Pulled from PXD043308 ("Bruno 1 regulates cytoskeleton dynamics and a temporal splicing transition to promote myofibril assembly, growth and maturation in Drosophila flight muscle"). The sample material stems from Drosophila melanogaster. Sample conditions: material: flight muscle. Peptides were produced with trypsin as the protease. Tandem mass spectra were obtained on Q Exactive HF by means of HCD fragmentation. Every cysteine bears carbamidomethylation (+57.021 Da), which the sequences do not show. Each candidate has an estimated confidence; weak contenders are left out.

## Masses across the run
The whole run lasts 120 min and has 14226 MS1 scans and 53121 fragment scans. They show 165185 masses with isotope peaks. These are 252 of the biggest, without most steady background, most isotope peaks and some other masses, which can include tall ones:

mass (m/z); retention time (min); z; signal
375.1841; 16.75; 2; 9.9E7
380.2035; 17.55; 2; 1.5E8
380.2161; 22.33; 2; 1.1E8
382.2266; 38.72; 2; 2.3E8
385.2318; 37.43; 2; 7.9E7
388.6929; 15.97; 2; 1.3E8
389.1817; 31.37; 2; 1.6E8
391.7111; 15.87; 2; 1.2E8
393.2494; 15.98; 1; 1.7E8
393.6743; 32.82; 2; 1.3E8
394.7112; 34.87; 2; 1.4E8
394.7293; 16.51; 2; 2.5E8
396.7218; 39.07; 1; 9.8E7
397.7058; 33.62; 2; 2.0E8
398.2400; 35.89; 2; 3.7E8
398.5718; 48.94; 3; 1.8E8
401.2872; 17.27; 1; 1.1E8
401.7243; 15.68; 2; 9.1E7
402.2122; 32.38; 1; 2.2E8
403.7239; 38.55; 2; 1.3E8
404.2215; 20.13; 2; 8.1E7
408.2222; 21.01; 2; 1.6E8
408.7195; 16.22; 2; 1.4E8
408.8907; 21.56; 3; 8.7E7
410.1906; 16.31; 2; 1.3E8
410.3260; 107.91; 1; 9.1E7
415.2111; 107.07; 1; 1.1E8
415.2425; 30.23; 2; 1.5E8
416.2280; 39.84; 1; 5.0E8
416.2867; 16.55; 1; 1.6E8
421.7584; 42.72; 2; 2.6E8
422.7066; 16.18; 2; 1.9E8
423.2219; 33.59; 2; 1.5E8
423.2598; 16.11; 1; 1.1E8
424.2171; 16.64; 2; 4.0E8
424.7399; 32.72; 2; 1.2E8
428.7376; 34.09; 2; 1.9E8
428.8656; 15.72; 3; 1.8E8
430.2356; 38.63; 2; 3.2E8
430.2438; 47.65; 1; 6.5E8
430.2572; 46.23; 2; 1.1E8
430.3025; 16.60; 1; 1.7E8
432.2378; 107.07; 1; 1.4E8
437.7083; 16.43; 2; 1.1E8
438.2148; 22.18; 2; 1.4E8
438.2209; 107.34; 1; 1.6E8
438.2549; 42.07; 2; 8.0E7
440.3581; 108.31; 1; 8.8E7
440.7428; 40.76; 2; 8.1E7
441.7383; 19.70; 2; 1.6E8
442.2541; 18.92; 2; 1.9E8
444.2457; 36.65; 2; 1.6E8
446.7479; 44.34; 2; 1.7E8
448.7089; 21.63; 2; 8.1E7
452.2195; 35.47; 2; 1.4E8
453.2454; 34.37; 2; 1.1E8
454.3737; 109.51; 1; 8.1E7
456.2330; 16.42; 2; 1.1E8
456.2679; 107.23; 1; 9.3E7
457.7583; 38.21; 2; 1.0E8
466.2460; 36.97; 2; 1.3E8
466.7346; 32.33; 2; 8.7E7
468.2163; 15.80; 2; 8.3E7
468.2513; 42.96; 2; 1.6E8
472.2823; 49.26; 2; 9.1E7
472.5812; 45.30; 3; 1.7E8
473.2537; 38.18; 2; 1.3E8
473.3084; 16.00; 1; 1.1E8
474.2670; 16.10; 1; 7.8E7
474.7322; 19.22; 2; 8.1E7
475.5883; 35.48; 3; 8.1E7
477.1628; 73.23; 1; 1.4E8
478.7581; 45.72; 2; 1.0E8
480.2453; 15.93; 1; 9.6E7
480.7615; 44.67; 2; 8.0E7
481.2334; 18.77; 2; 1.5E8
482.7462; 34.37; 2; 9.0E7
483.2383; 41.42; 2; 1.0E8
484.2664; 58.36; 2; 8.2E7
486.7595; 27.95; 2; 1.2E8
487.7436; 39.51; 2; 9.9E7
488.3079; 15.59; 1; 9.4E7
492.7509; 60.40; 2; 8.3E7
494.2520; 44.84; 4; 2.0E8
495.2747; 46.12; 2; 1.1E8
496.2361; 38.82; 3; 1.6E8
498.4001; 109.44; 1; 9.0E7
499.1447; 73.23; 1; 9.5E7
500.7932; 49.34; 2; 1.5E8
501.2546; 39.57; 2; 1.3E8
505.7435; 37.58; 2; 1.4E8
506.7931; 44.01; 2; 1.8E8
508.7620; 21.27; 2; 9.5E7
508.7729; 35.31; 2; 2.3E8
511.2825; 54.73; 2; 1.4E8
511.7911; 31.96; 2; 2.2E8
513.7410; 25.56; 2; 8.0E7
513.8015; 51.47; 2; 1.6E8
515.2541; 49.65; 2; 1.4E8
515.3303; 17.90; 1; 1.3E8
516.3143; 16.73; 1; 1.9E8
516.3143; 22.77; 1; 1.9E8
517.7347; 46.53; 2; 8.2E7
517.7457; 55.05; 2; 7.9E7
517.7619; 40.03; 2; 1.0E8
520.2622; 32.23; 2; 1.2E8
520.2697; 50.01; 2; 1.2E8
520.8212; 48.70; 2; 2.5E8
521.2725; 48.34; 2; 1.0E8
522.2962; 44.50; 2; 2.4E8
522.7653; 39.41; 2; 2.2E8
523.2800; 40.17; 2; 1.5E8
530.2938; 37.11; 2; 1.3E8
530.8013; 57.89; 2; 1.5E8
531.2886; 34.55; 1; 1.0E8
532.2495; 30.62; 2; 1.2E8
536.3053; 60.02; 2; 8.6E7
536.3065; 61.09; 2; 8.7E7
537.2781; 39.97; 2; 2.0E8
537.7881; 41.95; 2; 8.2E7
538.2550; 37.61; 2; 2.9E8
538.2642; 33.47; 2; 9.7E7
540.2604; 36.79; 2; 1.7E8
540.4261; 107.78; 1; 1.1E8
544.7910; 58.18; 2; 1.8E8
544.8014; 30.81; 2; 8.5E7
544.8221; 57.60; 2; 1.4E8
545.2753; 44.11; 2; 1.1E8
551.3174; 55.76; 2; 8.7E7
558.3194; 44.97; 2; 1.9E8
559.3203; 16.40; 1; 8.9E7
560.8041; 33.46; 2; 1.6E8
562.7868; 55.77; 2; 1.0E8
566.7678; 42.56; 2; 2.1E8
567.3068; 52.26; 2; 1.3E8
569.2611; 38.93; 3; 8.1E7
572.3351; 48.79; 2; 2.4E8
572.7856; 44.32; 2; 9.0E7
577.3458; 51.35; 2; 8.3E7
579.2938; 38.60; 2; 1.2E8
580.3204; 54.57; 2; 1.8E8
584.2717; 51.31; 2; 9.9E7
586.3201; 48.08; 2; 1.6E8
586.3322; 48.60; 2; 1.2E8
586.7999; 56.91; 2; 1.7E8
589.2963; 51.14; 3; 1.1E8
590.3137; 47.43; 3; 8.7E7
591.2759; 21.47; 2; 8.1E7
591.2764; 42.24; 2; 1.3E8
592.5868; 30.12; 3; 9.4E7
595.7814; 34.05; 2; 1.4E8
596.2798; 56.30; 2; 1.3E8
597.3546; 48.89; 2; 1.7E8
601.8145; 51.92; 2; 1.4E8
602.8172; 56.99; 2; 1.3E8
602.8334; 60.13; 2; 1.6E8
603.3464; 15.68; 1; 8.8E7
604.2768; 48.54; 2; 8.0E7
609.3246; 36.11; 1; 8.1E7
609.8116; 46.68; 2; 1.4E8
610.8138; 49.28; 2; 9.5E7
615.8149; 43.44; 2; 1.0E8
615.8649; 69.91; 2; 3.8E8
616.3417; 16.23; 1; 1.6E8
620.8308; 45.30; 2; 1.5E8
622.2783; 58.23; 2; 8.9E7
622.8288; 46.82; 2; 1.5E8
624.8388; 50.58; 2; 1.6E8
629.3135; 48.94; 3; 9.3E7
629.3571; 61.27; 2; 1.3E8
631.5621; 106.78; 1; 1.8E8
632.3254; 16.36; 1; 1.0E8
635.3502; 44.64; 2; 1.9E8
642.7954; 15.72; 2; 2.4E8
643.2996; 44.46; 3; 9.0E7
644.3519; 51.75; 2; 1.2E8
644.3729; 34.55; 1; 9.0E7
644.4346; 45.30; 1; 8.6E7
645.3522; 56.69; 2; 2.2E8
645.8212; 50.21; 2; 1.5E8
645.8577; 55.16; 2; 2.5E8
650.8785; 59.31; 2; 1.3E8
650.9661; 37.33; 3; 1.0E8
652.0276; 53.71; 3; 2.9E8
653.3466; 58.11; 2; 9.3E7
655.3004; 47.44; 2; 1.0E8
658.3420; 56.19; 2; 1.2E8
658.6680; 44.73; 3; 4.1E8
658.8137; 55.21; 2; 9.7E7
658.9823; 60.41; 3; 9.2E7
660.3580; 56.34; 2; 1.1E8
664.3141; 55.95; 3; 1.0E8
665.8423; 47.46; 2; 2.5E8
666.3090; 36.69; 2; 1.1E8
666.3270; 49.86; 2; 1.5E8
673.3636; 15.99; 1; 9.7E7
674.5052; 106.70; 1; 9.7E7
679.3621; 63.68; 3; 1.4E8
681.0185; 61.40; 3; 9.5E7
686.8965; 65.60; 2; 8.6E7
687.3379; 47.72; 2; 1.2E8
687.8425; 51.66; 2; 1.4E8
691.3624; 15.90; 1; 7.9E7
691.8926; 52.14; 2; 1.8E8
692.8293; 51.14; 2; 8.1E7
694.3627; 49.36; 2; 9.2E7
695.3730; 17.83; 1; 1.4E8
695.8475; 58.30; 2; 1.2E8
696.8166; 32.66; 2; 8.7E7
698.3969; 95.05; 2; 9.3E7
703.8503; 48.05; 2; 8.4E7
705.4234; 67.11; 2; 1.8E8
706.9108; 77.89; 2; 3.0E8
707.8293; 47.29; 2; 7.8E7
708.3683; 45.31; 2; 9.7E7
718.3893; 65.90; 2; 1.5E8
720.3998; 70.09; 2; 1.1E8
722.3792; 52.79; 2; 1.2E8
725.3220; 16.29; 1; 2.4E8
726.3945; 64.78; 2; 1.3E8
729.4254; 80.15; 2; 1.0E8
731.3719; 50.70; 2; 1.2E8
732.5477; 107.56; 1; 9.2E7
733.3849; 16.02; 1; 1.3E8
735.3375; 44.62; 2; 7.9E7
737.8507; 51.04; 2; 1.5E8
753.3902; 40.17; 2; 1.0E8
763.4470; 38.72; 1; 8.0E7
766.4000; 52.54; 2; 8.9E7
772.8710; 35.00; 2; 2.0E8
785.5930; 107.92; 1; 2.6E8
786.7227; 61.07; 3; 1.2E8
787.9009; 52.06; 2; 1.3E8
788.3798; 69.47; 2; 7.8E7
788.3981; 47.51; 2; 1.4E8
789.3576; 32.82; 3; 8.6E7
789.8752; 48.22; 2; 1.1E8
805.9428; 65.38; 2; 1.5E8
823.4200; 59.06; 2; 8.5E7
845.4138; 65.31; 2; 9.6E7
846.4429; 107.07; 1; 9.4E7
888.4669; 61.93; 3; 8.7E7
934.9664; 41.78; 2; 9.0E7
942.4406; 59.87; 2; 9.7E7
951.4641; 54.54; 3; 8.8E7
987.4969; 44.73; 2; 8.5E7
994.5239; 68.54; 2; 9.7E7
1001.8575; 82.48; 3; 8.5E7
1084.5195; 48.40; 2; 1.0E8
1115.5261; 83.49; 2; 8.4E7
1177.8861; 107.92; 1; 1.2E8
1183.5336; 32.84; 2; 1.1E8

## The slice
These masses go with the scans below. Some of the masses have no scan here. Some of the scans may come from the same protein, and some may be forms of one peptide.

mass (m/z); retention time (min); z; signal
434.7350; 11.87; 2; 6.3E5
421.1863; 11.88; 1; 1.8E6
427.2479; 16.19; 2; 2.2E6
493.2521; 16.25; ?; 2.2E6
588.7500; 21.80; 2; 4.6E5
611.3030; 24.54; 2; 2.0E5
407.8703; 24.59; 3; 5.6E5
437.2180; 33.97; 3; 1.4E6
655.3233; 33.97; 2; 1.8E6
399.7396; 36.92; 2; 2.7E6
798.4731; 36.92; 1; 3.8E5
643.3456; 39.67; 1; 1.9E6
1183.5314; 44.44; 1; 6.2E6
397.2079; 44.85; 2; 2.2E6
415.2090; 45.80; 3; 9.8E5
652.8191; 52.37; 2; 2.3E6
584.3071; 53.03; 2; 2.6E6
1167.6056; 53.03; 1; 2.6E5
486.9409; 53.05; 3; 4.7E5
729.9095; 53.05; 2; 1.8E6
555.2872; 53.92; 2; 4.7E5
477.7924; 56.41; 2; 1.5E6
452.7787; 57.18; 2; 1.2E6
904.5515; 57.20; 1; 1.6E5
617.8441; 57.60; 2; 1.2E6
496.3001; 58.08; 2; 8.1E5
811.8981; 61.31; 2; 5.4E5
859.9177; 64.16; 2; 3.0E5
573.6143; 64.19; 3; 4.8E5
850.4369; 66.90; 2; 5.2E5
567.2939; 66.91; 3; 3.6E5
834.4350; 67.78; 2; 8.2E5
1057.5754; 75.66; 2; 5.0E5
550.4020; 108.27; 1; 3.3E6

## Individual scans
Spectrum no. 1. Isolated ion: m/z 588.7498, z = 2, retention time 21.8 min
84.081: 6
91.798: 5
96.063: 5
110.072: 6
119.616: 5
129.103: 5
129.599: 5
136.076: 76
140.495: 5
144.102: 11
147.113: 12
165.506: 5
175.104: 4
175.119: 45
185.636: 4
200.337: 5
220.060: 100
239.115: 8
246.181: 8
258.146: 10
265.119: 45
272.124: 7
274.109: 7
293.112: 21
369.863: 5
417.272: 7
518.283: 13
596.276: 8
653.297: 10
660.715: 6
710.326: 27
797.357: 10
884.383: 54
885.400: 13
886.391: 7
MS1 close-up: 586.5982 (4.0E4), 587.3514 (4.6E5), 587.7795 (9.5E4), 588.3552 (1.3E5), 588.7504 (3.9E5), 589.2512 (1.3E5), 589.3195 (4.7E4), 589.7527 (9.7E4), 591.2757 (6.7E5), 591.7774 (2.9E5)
Assignment: YESSGGGGGSYR (99%)
Annotated peaks: imm. Y = 136.076, y10 = 884.383, a2 = 265.119, y1 = 175.119, y8 = 710.326, b2 = 293.112, y9 = 797.357, y7 = 653.297, y6 = 596.276

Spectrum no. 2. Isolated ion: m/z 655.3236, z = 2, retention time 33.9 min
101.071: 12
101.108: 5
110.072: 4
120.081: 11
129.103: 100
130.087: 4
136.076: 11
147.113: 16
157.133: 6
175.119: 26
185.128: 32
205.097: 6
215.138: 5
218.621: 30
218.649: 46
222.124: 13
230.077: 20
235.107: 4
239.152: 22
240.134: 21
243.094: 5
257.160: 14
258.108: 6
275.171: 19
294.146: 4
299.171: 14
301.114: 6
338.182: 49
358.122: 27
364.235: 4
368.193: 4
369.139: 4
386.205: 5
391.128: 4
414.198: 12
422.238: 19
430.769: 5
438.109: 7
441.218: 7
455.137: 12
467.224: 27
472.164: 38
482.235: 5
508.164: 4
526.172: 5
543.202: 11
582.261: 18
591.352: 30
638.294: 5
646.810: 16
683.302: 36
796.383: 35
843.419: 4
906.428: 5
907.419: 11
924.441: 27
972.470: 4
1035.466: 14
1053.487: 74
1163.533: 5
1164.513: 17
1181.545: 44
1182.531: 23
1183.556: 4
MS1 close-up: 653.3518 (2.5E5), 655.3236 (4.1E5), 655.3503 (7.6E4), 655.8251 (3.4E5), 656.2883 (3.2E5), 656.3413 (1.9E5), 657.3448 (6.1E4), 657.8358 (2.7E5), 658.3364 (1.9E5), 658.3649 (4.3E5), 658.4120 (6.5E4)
Assignment: KQEQLTDEYR (99%)
Annotated peaks: y8 = 1053.487, y2 = 338.182, y9 = 1181.545, y5 = 683.302, y6 = 796.383, y7 = 924.441, y3 = 467.224, y1 = 175.119, b2-H2O = 239.152, b2-NH3 = 240.134, y9-NH3 = 1164.513, prec-NH3++ = 646.810, y8-H2O = 1035.466, b2 = 257.160, imm. Q = 101.071, y7-NH3 = 907.419, imm. Y = 136.076, internal QE = 258.108, b3 = 386.205, a1 = 101.108, y7-H2O = 906.428, internal LT = 215.138, y9-H2O = 1163.533, b8 = 972.470, b7 = 843.419, b3-H2O = 368.193

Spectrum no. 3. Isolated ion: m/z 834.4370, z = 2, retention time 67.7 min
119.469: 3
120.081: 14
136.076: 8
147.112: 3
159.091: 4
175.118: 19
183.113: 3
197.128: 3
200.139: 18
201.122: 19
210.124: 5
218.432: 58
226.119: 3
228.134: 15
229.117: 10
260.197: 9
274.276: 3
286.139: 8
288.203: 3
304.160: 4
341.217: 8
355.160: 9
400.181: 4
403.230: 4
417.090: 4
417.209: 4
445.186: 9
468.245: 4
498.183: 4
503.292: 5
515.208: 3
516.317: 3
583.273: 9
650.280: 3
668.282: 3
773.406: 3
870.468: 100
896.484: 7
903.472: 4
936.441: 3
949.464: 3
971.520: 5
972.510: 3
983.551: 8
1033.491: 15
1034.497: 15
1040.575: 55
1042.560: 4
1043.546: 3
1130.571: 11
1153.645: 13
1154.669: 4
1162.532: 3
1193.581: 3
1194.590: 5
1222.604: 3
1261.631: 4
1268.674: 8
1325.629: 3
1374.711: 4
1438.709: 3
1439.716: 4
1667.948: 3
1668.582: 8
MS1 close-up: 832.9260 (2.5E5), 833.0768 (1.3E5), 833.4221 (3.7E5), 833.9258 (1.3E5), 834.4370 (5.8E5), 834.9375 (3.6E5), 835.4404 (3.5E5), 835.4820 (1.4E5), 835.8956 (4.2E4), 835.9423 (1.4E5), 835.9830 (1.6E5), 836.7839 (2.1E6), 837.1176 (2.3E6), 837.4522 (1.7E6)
Assignment: DLGNDLGLPQELVER (99%)
Annotated peaks: y7 = 870.468, y9 = 1040.575, a2 = 201.122, y1 = 175.118, y10 = 1153.645, b2 = 229.117, internal PQE = 355.160, y8 = 983.551, b3 = 286.139, y11 = 1268.674, y2 = 304.160, b4 = 400.181, internal LPQE = 468.245, y3 = 403.230, b5-NH3 = 498.183, y4 = 516.317, internal PQ = 226.119, b5 = 515.208, b7-NH3 = 668.282, y6 = 773.406

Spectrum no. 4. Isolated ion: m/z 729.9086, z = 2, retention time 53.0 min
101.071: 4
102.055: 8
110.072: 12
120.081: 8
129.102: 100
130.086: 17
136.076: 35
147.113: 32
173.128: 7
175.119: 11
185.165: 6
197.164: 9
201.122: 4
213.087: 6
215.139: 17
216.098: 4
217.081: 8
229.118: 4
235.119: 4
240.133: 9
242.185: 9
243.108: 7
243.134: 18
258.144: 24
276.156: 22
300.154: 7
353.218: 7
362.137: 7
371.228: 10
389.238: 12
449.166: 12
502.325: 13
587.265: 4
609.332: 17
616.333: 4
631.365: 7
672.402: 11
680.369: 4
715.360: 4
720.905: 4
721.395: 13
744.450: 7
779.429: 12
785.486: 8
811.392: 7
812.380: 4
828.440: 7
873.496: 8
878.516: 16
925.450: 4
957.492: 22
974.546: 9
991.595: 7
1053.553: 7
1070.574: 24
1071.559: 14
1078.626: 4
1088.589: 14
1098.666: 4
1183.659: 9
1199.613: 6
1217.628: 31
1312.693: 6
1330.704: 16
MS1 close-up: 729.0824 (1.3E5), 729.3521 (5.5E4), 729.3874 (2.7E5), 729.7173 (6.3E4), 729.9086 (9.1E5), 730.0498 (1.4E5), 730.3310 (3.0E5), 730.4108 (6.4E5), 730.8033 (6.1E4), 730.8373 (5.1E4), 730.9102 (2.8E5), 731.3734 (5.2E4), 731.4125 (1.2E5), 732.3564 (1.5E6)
Assignment: KLENTELELLEK (99%)
Annotated peaks: y1-H2O = 129.102, y1 = 147.113, y10 = 1217.628, y2-H2O = 258.144, b9 = 1070.574, y2 = 276.156, b8 = 957.492, internal LE = 243.134, y1-NH3 = 130.086, internal LE-CO = 215.139, y11 = 1330.704, y9-NH3 = 1071.559, y9 = 1088.589, prec-NH3++ = 721.395, y4 = 502.325, y3 = 389.238, b3 = 371.228, b10 = 1183.659, y8 = 974.546, b2 = 242.185, y7 = 873.496, imm. E = 102.055, b7 = 828.440, b9-NH3 = 1053.553, b3-H2O = 353.218, y5 = 631.365, y6 = 744.450, b11 = 1312.693, y10-H2O = 1199.613, prec-H2O++ = 720.905, internal NT = 216.098, b6 = 715.360
Probable co-eluting peptide: DTYSIVVAPHLDK [z=2] - b2 = 217.081, y5 = 609.332, y6 = 680.369, y8 = 878.516, y9 = 991.595, y10 = 1078.626

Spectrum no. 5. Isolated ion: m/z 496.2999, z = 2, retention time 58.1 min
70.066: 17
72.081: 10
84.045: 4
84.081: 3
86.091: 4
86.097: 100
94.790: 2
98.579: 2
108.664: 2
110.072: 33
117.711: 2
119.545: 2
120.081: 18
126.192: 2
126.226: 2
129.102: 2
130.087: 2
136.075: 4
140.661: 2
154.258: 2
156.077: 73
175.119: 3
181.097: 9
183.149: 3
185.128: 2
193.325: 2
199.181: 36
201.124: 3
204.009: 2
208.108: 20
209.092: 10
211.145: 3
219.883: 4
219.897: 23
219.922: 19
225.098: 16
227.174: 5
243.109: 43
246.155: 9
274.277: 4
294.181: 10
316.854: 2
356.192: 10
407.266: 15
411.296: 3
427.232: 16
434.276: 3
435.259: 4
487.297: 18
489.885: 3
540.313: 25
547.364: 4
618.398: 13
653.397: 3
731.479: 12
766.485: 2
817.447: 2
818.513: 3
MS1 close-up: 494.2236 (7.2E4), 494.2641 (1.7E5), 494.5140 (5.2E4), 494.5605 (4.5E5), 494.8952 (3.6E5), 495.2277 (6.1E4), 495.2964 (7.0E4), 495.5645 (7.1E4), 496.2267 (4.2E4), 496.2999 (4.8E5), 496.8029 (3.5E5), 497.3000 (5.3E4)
Assignment: unidentified

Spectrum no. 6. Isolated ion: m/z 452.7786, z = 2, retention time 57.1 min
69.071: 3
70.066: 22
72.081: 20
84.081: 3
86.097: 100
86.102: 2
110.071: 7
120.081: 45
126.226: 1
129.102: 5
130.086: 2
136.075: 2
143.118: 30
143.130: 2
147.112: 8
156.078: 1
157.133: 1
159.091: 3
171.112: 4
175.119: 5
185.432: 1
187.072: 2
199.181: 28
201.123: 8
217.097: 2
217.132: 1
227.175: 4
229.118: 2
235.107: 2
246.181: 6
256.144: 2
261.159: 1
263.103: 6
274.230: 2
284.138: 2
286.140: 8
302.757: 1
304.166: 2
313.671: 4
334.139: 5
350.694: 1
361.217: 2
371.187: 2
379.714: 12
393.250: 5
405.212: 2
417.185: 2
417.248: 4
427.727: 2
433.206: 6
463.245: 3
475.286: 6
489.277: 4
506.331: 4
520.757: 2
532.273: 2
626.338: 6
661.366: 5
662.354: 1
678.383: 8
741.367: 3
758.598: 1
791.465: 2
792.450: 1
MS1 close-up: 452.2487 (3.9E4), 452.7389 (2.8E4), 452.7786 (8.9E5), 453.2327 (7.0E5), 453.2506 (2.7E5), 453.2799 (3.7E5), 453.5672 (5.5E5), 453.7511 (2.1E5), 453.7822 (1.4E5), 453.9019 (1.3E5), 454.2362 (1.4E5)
Assignment: IIGDIFVK (99%)
Annotated peaks: imm. L/I = 86.097, imm. F = 120.081, a2 = 199.181, imm. V = 72.081, internal DI-CO = 201.123, y6 = 678.383, internal IGD = 286.140, y1 = 147.112, y2 = 246.181, y1-H2O = 129.102, y3 = 393.250, y4 = 506.331, b2 = 227.175, imm. K-NH3 = 84.081, internal DI = 229.118, y1-NH3 = 130.086, y7 = 791.465, internal IF = 261.159
Probable co-eluting peptide: GLFDALDHQSVR [z=3] - b2 = 171.112, y1 = 175.119, y3 = 361.217, b4 = 433.206, y4 = 489.277, y5 = 626.338, y6 = 741.367

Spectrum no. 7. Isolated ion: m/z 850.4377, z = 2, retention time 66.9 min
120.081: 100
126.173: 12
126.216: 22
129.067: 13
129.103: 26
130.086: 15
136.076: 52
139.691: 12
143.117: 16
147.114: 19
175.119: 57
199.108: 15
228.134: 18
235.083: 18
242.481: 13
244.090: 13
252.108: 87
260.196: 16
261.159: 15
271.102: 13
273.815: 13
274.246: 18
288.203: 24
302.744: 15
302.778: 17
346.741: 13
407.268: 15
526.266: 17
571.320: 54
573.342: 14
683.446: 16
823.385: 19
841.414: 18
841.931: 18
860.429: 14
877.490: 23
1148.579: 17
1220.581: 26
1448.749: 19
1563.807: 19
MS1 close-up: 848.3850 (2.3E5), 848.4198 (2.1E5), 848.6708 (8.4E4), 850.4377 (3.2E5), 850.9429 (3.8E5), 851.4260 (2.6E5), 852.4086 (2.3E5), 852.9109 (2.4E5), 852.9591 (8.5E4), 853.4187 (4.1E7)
Assignment: HNSLEEINLDQFLK (90%)
Annotated peaks: imm. F = 120.081, b2 = 252.108, y1-H2O = 129.103, y7 = 877.490, y1 = 147.114, b7 = 823.385, y12 = 1448.749, prec-NH3++ = 841.931, b2-NH3 = 235.083, y2 = 260.196, y3 = 407.268, y1-NH3 = 130.086

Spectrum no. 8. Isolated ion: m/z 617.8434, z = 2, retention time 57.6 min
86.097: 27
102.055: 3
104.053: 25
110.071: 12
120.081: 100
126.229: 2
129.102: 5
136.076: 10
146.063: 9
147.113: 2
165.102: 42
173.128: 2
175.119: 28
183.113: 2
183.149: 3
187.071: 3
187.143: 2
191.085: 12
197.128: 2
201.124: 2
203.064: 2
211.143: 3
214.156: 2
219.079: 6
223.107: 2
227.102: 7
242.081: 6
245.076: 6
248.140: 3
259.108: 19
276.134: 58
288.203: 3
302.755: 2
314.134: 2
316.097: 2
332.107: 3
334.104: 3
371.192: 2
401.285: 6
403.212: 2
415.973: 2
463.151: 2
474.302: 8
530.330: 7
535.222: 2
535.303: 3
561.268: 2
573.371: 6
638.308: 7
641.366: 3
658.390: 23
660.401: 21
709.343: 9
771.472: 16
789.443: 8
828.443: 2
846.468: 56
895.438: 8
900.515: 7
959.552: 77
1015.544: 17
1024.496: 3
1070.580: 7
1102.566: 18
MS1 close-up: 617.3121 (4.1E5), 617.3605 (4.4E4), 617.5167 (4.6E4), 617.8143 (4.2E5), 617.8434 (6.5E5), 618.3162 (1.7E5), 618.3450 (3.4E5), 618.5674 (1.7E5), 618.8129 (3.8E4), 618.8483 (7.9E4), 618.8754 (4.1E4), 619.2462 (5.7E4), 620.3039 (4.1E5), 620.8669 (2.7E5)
Assignment: FQLGESVSIVR (99%)
Annotated peaks: imm. F = 120.081, y9 = 959.552, b2 = 276.134, y8 = 846.468, y1 = 175.119, imm. L/I = 86.097, y6 = 660.401, b2-NH3 = 259.108, y4 = 474.302, y7 = 789.443, y10-NH3 = 1070.580, y5 = 573.371, imm. E = 102.055, y10-H2O++ = 535.303, internal GE = 187.071, a2 = 248.140, internal SI-CO = 173.128, internal SI-H2O = 183.113, internal SI = 201.124

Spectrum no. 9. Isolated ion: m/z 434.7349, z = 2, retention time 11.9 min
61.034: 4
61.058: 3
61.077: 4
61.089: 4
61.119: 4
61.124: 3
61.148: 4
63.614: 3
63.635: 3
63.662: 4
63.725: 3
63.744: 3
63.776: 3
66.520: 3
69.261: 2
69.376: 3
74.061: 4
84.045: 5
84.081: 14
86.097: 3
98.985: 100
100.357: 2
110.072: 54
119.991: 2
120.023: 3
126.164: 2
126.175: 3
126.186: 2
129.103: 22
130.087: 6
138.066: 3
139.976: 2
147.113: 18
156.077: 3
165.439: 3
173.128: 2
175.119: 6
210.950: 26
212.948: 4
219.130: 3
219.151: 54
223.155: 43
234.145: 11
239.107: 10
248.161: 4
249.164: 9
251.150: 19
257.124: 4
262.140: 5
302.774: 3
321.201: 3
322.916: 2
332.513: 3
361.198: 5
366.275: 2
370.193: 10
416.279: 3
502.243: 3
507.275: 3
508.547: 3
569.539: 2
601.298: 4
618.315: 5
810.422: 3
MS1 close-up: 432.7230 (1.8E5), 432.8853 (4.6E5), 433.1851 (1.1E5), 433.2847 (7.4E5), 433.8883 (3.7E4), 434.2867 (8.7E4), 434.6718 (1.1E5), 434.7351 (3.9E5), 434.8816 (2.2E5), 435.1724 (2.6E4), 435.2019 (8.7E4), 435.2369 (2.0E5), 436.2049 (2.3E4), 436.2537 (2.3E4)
Assignment: HIQQQSK (95%)
Annotated peaks: imm. H = 110.072, a2 = 223.155, y1-H2O = 129.103, b2 = 251.150, y1 = 147.113, imm. K-NH3 = 84.081, y2 = 234.145, y1-NH3 = 130.087, imm. Q-NH3 = 84.045, b3-H2O = 361.198, y5 = 618.315, y5-NH3 = 601.298, imm. L/I = 86.097, b4 = 507.275

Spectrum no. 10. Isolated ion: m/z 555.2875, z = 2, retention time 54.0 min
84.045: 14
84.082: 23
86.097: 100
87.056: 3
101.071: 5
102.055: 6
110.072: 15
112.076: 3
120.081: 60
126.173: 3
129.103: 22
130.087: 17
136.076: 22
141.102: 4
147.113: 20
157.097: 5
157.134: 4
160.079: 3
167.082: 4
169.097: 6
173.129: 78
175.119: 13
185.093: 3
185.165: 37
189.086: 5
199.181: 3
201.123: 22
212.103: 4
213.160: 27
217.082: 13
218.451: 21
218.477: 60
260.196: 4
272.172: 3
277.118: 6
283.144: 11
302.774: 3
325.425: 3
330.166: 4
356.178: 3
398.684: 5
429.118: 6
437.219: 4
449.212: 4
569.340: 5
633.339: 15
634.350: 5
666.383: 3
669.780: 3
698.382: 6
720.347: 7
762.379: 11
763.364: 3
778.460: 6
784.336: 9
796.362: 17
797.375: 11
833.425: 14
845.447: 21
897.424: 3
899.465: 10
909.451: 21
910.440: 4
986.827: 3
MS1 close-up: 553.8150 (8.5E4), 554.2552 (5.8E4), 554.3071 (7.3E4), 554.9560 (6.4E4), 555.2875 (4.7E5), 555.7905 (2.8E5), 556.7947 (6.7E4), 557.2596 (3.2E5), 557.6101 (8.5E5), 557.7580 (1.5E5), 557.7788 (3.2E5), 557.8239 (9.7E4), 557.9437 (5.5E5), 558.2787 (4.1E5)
Assignment: SIFETM(+15.99)LPR (99%)
Annotated peaks: imm. L/I = 86.097, a2 = 173.129, imm. F = 120.081, b2 = 201.123, y7-CH4SO = 845.447, y7 = 909.451, y5 = 633.339, imm. E-H2O = 84.045, y1 = 175.119, y6 = 762.379, y6-CH4SO = 698.382, imm. E = 102.055, y5-CH4SO = 569.340, y2 = 272.172

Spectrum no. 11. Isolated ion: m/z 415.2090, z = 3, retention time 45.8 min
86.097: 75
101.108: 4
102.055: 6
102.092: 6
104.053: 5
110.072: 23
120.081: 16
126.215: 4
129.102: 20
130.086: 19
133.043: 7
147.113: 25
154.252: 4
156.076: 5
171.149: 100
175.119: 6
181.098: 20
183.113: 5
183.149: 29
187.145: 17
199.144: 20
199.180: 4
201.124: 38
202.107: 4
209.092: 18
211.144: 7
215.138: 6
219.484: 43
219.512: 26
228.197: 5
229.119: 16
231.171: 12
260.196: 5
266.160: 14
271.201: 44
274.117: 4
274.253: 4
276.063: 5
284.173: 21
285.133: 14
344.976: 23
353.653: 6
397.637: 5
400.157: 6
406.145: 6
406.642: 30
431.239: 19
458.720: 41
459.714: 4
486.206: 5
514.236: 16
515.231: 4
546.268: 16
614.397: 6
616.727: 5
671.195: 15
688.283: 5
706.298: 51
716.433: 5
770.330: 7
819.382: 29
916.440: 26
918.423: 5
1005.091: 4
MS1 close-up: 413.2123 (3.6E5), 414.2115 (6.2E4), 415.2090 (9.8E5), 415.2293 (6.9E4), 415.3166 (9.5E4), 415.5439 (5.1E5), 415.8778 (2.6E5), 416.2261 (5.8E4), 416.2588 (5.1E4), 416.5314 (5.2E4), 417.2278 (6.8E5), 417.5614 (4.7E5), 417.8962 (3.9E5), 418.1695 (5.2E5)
Assignment: VVEPLCDFHK (99%)
Annotated peaks: a2 = 171.149, imm. L/I = 86.097, y5 = 706.298, y7++ = 458.720, internal VE-CO = 201.124, internal PL-CO = 183.149, y6 = 819.382, y7 = 916.440, y1 = 147.113, imm. H = 110.072, y2 = 284.173, b2 = 199.144, y1-H2O = 129.102, y1-NH3 = 130.086, y3 = 431.239, internal VE = 229.119, y8-H2O++ = 514.236, imm. F = 120.081, y4 = 546.268, internal FH = 285.133, y2-H2O = 266.160, internal PL = 211.144, internal PLCDFH = 770.330, imm. C(cam) = 133.043, y5++ = 353.653, imm. E = 102.055, internal PLCD = 486.206, y5-H2O = 688.283, internal CD = 276.063, imm. K = 101.108

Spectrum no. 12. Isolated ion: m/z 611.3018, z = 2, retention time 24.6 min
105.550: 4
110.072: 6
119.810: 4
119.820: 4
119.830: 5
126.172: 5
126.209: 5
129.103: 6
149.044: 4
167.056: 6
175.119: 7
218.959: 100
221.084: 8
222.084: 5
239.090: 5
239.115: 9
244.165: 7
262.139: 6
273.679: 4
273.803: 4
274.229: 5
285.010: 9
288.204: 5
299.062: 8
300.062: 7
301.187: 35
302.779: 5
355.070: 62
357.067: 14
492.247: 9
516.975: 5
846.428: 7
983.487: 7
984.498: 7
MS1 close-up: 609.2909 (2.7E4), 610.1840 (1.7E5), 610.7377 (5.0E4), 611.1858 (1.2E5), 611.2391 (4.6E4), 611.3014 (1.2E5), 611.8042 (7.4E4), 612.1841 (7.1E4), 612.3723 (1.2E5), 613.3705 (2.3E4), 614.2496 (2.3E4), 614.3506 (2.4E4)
Assignment: THHNDTDLIR (90%)
Annotated peaks: b2 = 239.115, y8++ = 492.247, y8 isotope = 984.498, y7 = 846.428, y1 = 175.119, y8 = 983.487, imm. H = 110.072, y2 = 288.204

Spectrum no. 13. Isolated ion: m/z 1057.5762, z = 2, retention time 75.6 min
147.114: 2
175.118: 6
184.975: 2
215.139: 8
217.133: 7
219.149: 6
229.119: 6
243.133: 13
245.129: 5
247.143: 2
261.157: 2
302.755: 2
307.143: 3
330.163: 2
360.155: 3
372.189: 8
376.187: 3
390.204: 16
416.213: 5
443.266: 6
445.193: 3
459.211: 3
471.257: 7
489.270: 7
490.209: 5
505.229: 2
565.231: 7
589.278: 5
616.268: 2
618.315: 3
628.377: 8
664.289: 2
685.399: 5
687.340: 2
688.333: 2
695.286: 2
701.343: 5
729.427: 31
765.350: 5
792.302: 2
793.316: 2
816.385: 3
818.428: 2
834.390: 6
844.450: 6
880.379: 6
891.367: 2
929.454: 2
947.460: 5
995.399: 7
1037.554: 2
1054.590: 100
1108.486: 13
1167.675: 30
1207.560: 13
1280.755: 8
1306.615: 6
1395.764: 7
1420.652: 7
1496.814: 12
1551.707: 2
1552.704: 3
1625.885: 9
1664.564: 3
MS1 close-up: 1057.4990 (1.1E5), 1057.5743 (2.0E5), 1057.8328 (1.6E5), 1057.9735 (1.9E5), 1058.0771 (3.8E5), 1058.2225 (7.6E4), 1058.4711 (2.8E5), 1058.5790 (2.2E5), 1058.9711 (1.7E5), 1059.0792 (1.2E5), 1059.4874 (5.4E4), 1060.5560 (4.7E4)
Assignment: ELFVETDILPLDTPAATIR (99%)
Annotated peaks: y10 = 1054.590, y7 = 729.427, y11 = 1167.675, b3 = 390.204, b2 = 243.133, y14 = 1496.814, y15 = 1625.885, b3-H2O = 372.189, y6 = 628.377, y12 = 1280.755, a2 = 215.139, y13 = 1395.764, b4 = 489.270, b4-H2O = 471.257, y8 = 844.450, b7 = 834.390, y4-NH3 = 443.266, internal VE = 229.119, internal FV-CO = 219.149, y1 = 175.118, b8 = 947.460, b6-H2O = 701.343, internal VETD = 445.193, b5 = 618.315, internal FVE = 376.187, internal ETDI = 459.211, b7-H2O = 816.385, internal FV = 247.143, y10-NH3 = 1037.554, internal VET = 330.163, b8-H2O = 929.454, internal LF = 261.157
Probable co-eluting peptide: GFDPFMNVVLDDTVEECK [z=2] - y1 = 147.114, y2 = 307.143, y4 = 565.231, b6 = 695.286, y8 = 995.399, y9 = 1108.486, y11 = 1306.615, y12 = 1420.652, y13 = 1551.707

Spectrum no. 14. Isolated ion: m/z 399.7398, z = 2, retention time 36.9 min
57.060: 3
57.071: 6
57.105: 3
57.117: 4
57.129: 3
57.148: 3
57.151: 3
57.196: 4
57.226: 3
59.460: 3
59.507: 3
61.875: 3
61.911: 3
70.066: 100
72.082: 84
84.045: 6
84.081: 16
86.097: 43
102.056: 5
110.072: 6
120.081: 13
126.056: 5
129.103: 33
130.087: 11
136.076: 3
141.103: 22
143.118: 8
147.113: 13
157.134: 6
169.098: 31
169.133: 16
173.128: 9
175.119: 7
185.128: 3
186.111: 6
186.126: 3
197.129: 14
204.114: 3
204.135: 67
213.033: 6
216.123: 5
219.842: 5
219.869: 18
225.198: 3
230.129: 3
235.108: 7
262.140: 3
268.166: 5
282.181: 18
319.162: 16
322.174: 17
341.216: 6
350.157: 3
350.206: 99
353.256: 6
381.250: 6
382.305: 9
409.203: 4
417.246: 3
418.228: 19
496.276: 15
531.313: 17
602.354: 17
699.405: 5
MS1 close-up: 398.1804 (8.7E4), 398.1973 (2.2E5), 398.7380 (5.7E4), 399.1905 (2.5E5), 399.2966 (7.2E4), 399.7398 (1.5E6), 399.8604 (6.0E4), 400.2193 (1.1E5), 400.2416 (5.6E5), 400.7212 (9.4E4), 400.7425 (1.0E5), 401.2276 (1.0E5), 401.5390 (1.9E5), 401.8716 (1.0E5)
Assignment: VPAIVDGK (99%)
Annotated peaks: imm. P = 70.066, y7++ = 350.206, imm. V = 72.082, y2 = 204.135, imm. L/I = 86.097, y1-H2O = 129.103, internal PA = 169.098, internal PA-CO = 141.103, y4 = 418.228, internal PAI = 282.181, y6 = 602.354, y5 = 531.313, imm. K-NH3 = 84.081, y3 = 319.162, a2 = 169.133, internal PAIVD = 496.276, b2 = 197.129, y1 = 147.113, y1-NH3 = 130.087, b4 = 381.250, a4 = 353.256, internal AI-CO = 157.134, b3 = 268.166, y7 = 699.405, internal AI = 185.128

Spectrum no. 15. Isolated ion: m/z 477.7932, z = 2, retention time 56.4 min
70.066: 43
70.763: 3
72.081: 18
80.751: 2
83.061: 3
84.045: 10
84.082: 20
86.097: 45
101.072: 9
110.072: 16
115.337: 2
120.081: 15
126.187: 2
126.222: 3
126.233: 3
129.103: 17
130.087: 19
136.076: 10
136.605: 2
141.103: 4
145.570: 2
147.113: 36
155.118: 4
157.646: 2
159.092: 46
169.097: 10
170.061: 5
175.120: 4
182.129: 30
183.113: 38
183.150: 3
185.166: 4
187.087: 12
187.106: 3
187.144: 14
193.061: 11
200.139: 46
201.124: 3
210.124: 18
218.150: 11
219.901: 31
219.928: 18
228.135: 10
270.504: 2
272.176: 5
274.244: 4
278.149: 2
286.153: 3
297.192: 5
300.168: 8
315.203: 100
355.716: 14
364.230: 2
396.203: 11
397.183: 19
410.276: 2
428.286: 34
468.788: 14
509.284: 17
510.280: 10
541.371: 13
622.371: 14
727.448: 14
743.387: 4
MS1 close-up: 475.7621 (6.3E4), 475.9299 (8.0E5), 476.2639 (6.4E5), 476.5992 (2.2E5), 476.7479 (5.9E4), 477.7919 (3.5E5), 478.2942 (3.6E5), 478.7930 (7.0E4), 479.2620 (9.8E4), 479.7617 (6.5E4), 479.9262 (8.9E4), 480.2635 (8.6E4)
Assignment: QVWLLPAK (99%)
Annotated peaks: y3 = 315.203, a2 = 200.139, imm. W = 159.092, imm. L/I = 86.097, imm. P = 70.066, y1 = 147.113, y4 = 428.286, imm. K-NH3 = 84.082, b3-NH3 = 397.183, y1-NH3 = 130.087, imm. V = 72.081, b2-H2O = 210.124, b4-H2O = 509.284, y1-H2O = 129.103, y6-NH3++ = 355.716, b5-H2O = 622.371, prec-H2O++ = 468.788, y6 = 727.448, y5 = 541.371, y2 = 218.150, b3-H2O = 396.203, b2 = 228.135, imm. Q-NH3 = 84.045, internal PA = 169.097, a1 = 101.072, y3-H2O = 297.192, internal PA-CO = 141.103, y2-NH3 = 201.124, internal VW = 286.153, y6++ = 364.230, y4-H2O = 410.276

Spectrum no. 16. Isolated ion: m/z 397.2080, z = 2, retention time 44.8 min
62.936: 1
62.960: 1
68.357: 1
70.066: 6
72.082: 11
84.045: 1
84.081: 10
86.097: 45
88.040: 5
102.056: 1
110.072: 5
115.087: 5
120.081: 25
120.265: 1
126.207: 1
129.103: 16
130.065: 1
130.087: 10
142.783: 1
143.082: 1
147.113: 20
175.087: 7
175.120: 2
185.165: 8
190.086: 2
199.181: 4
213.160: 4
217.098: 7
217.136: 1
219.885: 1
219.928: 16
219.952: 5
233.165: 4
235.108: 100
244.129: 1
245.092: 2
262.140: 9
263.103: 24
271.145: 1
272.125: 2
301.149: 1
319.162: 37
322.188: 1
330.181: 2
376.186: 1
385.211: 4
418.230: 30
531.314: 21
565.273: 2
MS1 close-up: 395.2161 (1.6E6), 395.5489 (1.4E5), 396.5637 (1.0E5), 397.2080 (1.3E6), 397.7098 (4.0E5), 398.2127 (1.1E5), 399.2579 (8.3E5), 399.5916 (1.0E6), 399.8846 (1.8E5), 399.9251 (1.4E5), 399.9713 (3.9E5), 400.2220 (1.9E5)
Assignment: DFLVGDK (99%)
Annotated peaks: a2 = 235.108, imm. L/I = 86.097, y3 = 319.162, y4 = 418.230, imm. F = 120.081, b2 = 263.103, y5 = 531.314, y1 = 147.113, y1-H2O = 129.103, imm. V = 72.082, imm. K-NH3 = 84.081, y1-NH3 = 130.087, y2 = 262.140, internal LV-CO = 185.165, a1 = 88.040, internal LV = 213.160, internal LVGD = 385.211, b2-H2O = 245.092, internal VGD = 272.125, b3 = 376.186, y2-H2O = 244.129, y3-H2O = 301.149

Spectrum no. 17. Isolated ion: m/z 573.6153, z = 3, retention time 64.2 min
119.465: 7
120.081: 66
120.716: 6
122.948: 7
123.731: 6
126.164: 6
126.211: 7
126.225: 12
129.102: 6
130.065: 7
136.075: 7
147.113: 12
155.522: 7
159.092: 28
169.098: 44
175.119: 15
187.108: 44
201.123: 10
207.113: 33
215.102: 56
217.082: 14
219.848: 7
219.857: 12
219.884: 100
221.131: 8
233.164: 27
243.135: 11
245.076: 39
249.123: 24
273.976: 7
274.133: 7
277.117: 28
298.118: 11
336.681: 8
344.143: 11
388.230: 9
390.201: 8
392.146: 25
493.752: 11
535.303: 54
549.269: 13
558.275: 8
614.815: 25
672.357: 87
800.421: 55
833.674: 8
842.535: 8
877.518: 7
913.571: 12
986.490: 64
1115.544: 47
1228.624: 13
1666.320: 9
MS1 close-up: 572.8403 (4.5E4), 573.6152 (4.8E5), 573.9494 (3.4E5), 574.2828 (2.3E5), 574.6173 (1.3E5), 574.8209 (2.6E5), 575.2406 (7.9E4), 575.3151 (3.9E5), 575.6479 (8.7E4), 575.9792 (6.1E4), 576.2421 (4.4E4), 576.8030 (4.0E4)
Assignment: VDEFLEWQHFNVR (99%)
Annotated peaks: y5 = 672.357, imm. F = 120.081, y7 = 986.490, b2 = 215.102, y6 = 800.421, y4 = 535.303, y8 = 1115.544, a2 = 187.108, internal DE = 245.076, internal EF = 277.117, imm. W = 159.092, internal DEF = 392.146, y9++ = 614.815, internal EF-CO = 249.123, y1 = 175.119, internal DE-CO = 217.082, y9 = 1228.624, y8-H2O++ = 549.269, internal LE = 243.135, b3 = 344.143, y7++ = 493.752, y3 = 388.230, y5++ = 336.681, internal EFL = 390.201, y8++ = 558.275

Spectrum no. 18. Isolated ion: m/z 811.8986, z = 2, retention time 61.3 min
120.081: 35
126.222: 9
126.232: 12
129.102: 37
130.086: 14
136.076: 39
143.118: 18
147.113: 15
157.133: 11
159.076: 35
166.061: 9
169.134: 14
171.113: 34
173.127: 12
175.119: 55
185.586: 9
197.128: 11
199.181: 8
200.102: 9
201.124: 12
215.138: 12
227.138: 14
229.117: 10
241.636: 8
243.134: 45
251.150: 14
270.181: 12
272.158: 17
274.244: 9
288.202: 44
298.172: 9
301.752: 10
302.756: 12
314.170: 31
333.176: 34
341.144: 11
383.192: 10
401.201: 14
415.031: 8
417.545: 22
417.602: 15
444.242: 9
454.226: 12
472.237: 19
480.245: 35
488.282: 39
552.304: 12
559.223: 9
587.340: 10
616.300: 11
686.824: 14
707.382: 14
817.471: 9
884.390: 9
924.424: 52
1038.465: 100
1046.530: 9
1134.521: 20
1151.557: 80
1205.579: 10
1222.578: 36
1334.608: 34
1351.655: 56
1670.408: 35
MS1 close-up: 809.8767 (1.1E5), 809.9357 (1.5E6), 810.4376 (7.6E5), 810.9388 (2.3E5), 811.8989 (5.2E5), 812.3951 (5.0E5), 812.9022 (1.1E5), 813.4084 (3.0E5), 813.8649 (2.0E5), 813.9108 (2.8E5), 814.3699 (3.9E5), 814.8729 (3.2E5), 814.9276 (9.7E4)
Assignment: SALEAINGCNLFGEK (99%)
Annotated peaks: y9 = 1038.465, y10 = 1151.557, y12 = 1351.655, y8 = 924.424, internal LE = 243.134, y1-H2O = 129.102, y11 = 1222.578, b2 = 159.076, imm. F = 120.081, y4 = 480.245, y3 = 333.176, y12-NH3 = 1334.608, internal ALE = 314.170, y10-NH3 = 1134.521, b5 = 472.237, b3 = 272.158, y1 = 147.113, b4 = 401.201, y6 = 707.382, y1-NH3 = 130.086, b5-H2O = 454.226, internal LE-CO = 215.138, y11-NH3 = 1205.579, b4-H2O = 383.192, a5 = 444.242

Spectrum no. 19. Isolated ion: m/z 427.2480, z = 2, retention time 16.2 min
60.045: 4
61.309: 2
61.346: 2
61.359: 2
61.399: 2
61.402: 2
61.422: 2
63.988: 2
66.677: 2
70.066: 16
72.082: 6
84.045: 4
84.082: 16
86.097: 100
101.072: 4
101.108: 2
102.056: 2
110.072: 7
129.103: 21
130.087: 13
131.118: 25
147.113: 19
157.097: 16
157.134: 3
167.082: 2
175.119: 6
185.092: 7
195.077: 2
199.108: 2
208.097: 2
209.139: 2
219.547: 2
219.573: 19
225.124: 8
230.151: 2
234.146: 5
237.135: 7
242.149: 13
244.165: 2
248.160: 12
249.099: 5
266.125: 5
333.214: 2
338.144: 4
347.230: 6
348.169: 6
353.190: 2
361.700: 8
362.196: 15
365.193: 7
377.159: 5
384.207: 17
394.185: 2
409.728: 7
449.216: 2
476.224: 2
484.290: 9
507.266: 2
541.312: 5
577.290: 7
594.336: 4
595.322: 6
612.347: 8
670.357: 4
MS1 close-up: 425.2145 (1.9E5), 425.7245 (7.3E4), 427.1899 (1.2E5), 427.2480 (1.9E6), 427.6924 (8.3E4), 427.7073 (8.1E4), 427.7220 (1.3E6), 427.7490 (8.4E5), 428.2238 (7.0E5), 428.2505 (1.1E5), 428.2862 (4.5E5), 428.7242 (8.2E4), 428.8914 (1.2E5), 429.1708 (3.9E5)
Assignment: LQQHVTK (99%)
Annotated peaks: imm. L/I = 86.097, y1-H2O = 129.103, y1 = 147.113, imm. K-NH3 = 84.082, y6-NH3++ = 362.196, b2 = 242.149, y1-NH3 = 130.087, y2 = 248.160, y4 = 484.290, y6-H2O++ = 361.700, y5 = 612.347, b2-NH3 = 225.124, internal QHV = 365.193, internal HV = 237.135, imm. H = 110.072, y5-NH3 = 595.322, imm. V = 72.082, y3 = 347.230, internal QH = 266.125, y5-H2O = 594.336, imm. Q-NH3 = 84.045, imm. Q = 101.072, b4 = 507.266, internal HV-CO = 209.139, y2-H2O = 230.151, imm. K = 101.108, internal QQH = 394.185

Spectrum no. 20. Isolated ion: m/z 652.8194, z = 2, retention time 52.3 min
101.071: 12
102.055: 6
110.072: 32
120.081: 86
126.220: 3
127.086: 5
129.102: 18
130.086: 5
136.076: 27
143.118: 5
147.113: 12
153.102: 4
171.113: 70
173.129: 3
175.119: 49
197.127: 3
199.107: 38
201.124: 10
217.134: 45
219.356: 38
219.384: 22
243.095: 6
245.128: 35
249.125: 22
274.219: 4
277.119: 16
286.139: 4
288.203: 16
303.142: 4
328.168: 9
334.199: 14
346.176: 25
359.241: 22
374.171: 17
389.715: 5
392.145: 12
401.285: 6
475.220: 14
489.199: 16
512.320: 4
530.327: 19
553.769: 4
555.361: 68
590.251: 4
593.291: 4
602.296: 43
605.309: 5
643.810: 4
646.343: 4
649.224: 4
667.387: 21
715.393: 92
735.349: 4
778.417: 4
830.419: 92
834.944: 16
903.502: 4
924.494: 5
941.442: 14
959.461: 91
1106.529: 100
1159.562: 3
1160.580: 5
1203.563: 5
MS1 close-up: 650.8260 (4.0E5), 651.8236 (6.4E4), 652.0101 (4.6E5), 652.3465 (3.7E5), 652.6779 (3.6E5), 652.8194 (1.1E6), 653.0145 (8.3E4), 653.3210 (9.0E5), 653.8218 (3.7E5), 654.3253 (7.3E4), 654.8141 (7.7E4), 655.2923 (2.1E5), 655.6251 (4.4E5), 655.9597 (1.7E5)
Assignment: TPFEDCPVALR (99%)
Annotated peaks: y9 = 1106.529, y6 = 715.393, y7 = 830.419, y8 = 959.461, imm. F = 120.081, a2 = 171.113, y5 = 555.361, y1 = 175.119, internal PF-CO = 217.134, y10++ = 602.296, b2 = 199.107, internal PF = 245.128, b3 = 346.176, y3 = 359.241, internal FE-CO = 249.125, internal PFE = 374.171, internal FE = 277.119, internal PFED = 489.199, y2 = 288.203, y8-H2O = 941.442, b4 = 475.220, internal FED = 392.145, b3-H2O = 328.168, imm. E = 102.055, b5 = 590.251, y9++ = 553.769, prec-H2O++ = 643.810, y10-H2O++ = 593.291, internal PFEDC = 649.224, internal PV = 197.127
Probable co-eluting peptide: DGIYRPLSQEQHELLR [z=3] - b3 = 286.139, y3 = 401.285, y4 = 530.327, y5 = 667.387, y7 = 924.494

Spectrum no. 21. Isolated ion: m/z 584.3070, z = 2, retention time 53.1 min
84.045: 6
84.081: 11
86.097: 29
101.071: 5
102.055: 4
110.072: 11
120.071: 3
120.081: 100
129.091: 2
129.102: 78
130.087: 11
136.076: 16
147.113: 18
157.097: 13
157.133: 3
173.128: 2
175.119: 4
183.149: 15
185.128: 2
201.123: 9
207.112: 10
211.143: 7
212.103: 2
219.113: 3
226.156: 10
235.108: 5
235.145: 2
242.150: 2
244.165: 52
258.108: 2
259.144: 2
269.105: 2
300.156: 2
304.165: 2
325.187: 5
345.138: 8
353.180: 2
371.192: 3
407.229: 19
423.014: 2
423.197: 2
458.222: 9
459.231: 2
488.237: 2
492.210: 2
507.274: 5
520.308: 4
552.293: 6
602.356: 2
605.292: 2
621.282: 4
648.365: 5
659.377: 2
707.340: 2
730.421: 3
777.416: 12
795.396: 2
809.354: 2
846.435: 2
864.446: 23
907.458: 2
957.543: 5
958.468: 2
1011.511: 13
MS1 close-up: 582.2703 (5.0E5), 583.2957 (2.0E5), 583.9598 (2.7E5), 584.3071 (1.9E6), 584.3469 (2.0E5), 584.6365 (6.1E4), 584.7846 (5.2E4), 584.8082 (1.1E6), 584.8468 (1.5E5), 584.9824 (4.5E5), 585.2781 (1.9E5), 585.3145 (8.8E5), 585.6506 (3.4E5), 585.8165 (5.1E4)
Assignment: GVFSEQLYPK (99%)
Annotated peaks: imm. F = 120.081, a2 = 129.102, y2 = 244.165, imm. L/I = 86.097, y7 = 864.446, y3 = 407.229, y1 = 147.113, imm. Y = 136.076, y8 = 1011.511, b2 = 157.097, y6 = 777.416, imm. K-NH3 = 84.081, y1-NH3 = 130.087, internal FS-CO = 207.112, y2-H2O = 226.156, internal SEQL = 458.222, internal SEQ = 345.138, imm. E-H2O = 84.045, imm. Q = 101.071, internal FS = 235.108, y5 = 648.365, imm. E = 102.055, y4 = 520.308, internal EQL = 371.192, internal QL = 242.150, internal EQL-H2O = 353.180, internal FSEQ = 492.210, internal EQ = 258.108, b3 = 304.165, y7-H2O = 846.435

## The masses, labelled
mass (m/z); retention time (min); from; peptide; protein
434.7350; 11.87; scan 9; HIQQQSK; Capr
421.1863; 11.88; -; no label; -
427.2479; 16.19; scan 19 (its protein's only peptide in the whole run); LQQHVTK; Uncharacterized protein, isoform B (M9PF81) (rests on one peptide)
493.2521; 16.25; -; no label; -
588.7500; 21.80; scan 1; YESSGGGGGSYR; Capr
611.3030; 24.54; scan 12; THHNDTDLIR; bur
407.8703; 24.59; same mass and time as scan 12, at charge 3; THHNDTDLIR; bur
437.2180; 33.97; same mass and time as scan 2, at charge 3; KQEQLTDEYR; GstT1
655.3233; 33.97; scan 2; KQEQLTDEYR; GstT1
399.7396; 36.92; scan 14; VPAIVDGK; GstT1
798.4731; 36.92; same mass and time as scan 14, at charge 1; VPAIVDGK; GstT1
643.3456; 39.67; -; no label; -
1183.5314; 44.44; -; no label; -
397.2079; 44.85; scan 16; DFLVGDK; GstT1
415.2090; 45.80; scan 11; VVEPLCDFHK; bur
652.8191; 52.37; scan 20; TPFEDCPVALR; GstT1
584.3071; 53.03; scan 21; GVFSEQLYPK; GstT1
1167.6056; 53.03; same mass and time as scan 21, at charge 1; GVFSEQLYPK; GstT1
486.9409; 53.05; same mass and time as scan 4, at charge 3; KLENTELELLEK; Capr
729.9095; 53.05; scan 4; KLENTELELLEK; Capr
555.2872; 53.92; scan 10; SIFETM(+15.99)LPR; CG8475
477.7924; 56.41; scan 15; QVWLLPAK; GstT1
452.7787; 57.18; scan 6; IIGDIFVK; bur
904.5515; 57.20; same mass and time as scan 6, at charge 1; IIGDIFVK; bur
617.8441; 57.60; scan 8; FQLGESVSIVR; GstT1
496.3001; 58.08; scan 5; no label; -
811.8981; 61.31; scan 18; SALEAINGCNLFGEK; CG8475
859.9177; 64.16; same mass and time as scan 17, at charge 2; VDEFLEWQHFNVR; GstT1
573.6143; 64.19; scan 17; VDEFLEWQHFNVR; GstT1
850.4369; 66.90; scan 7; HNSLEEINLDQFLK; CG8475
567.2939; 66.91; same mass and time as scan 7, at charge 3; HNSLEEINLDQFLK; CG8475
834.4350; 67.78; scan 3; DLGNDLGLPQELVER; bur
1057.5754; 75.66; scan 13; ELFVETDILPLDTPAATIR; bur
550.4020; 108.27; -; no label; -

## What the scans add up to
- Scans 1, 4 and 9: 3 peptides of Caprin homolog (Capr, Q9I7D3). These scans cover residues 170-176, 232-243 and 893-904 of its 961 residues.
- Scans 2, 8, 14, 15, 16, 17, 20 and 21: 8 peptides of Glutathione S transferase T1 (GstT1, Q7K0B6). These scans cover residues 28-48, 56-74, 80-89, 97-109, 118-125 and 158-164 of its 228 residues.
- Scans 3, 6, 11, 12 and 13: 5 peptides of GMP synthase (glutamine-hydrolyzing) (bur, Q8WSN4). These scans cover residues 38-56, 328-335, 379-388, 396-405 and 410-424 of its 720 residues.
- Scans 7, 10 and 18: 3 peptides of Probable phosphorylase b kinase regulatory subunit beta (CG8475, Q9VLS1). These scans cover residues 27-40, 245-259 and 278-286 of its 1093 residues.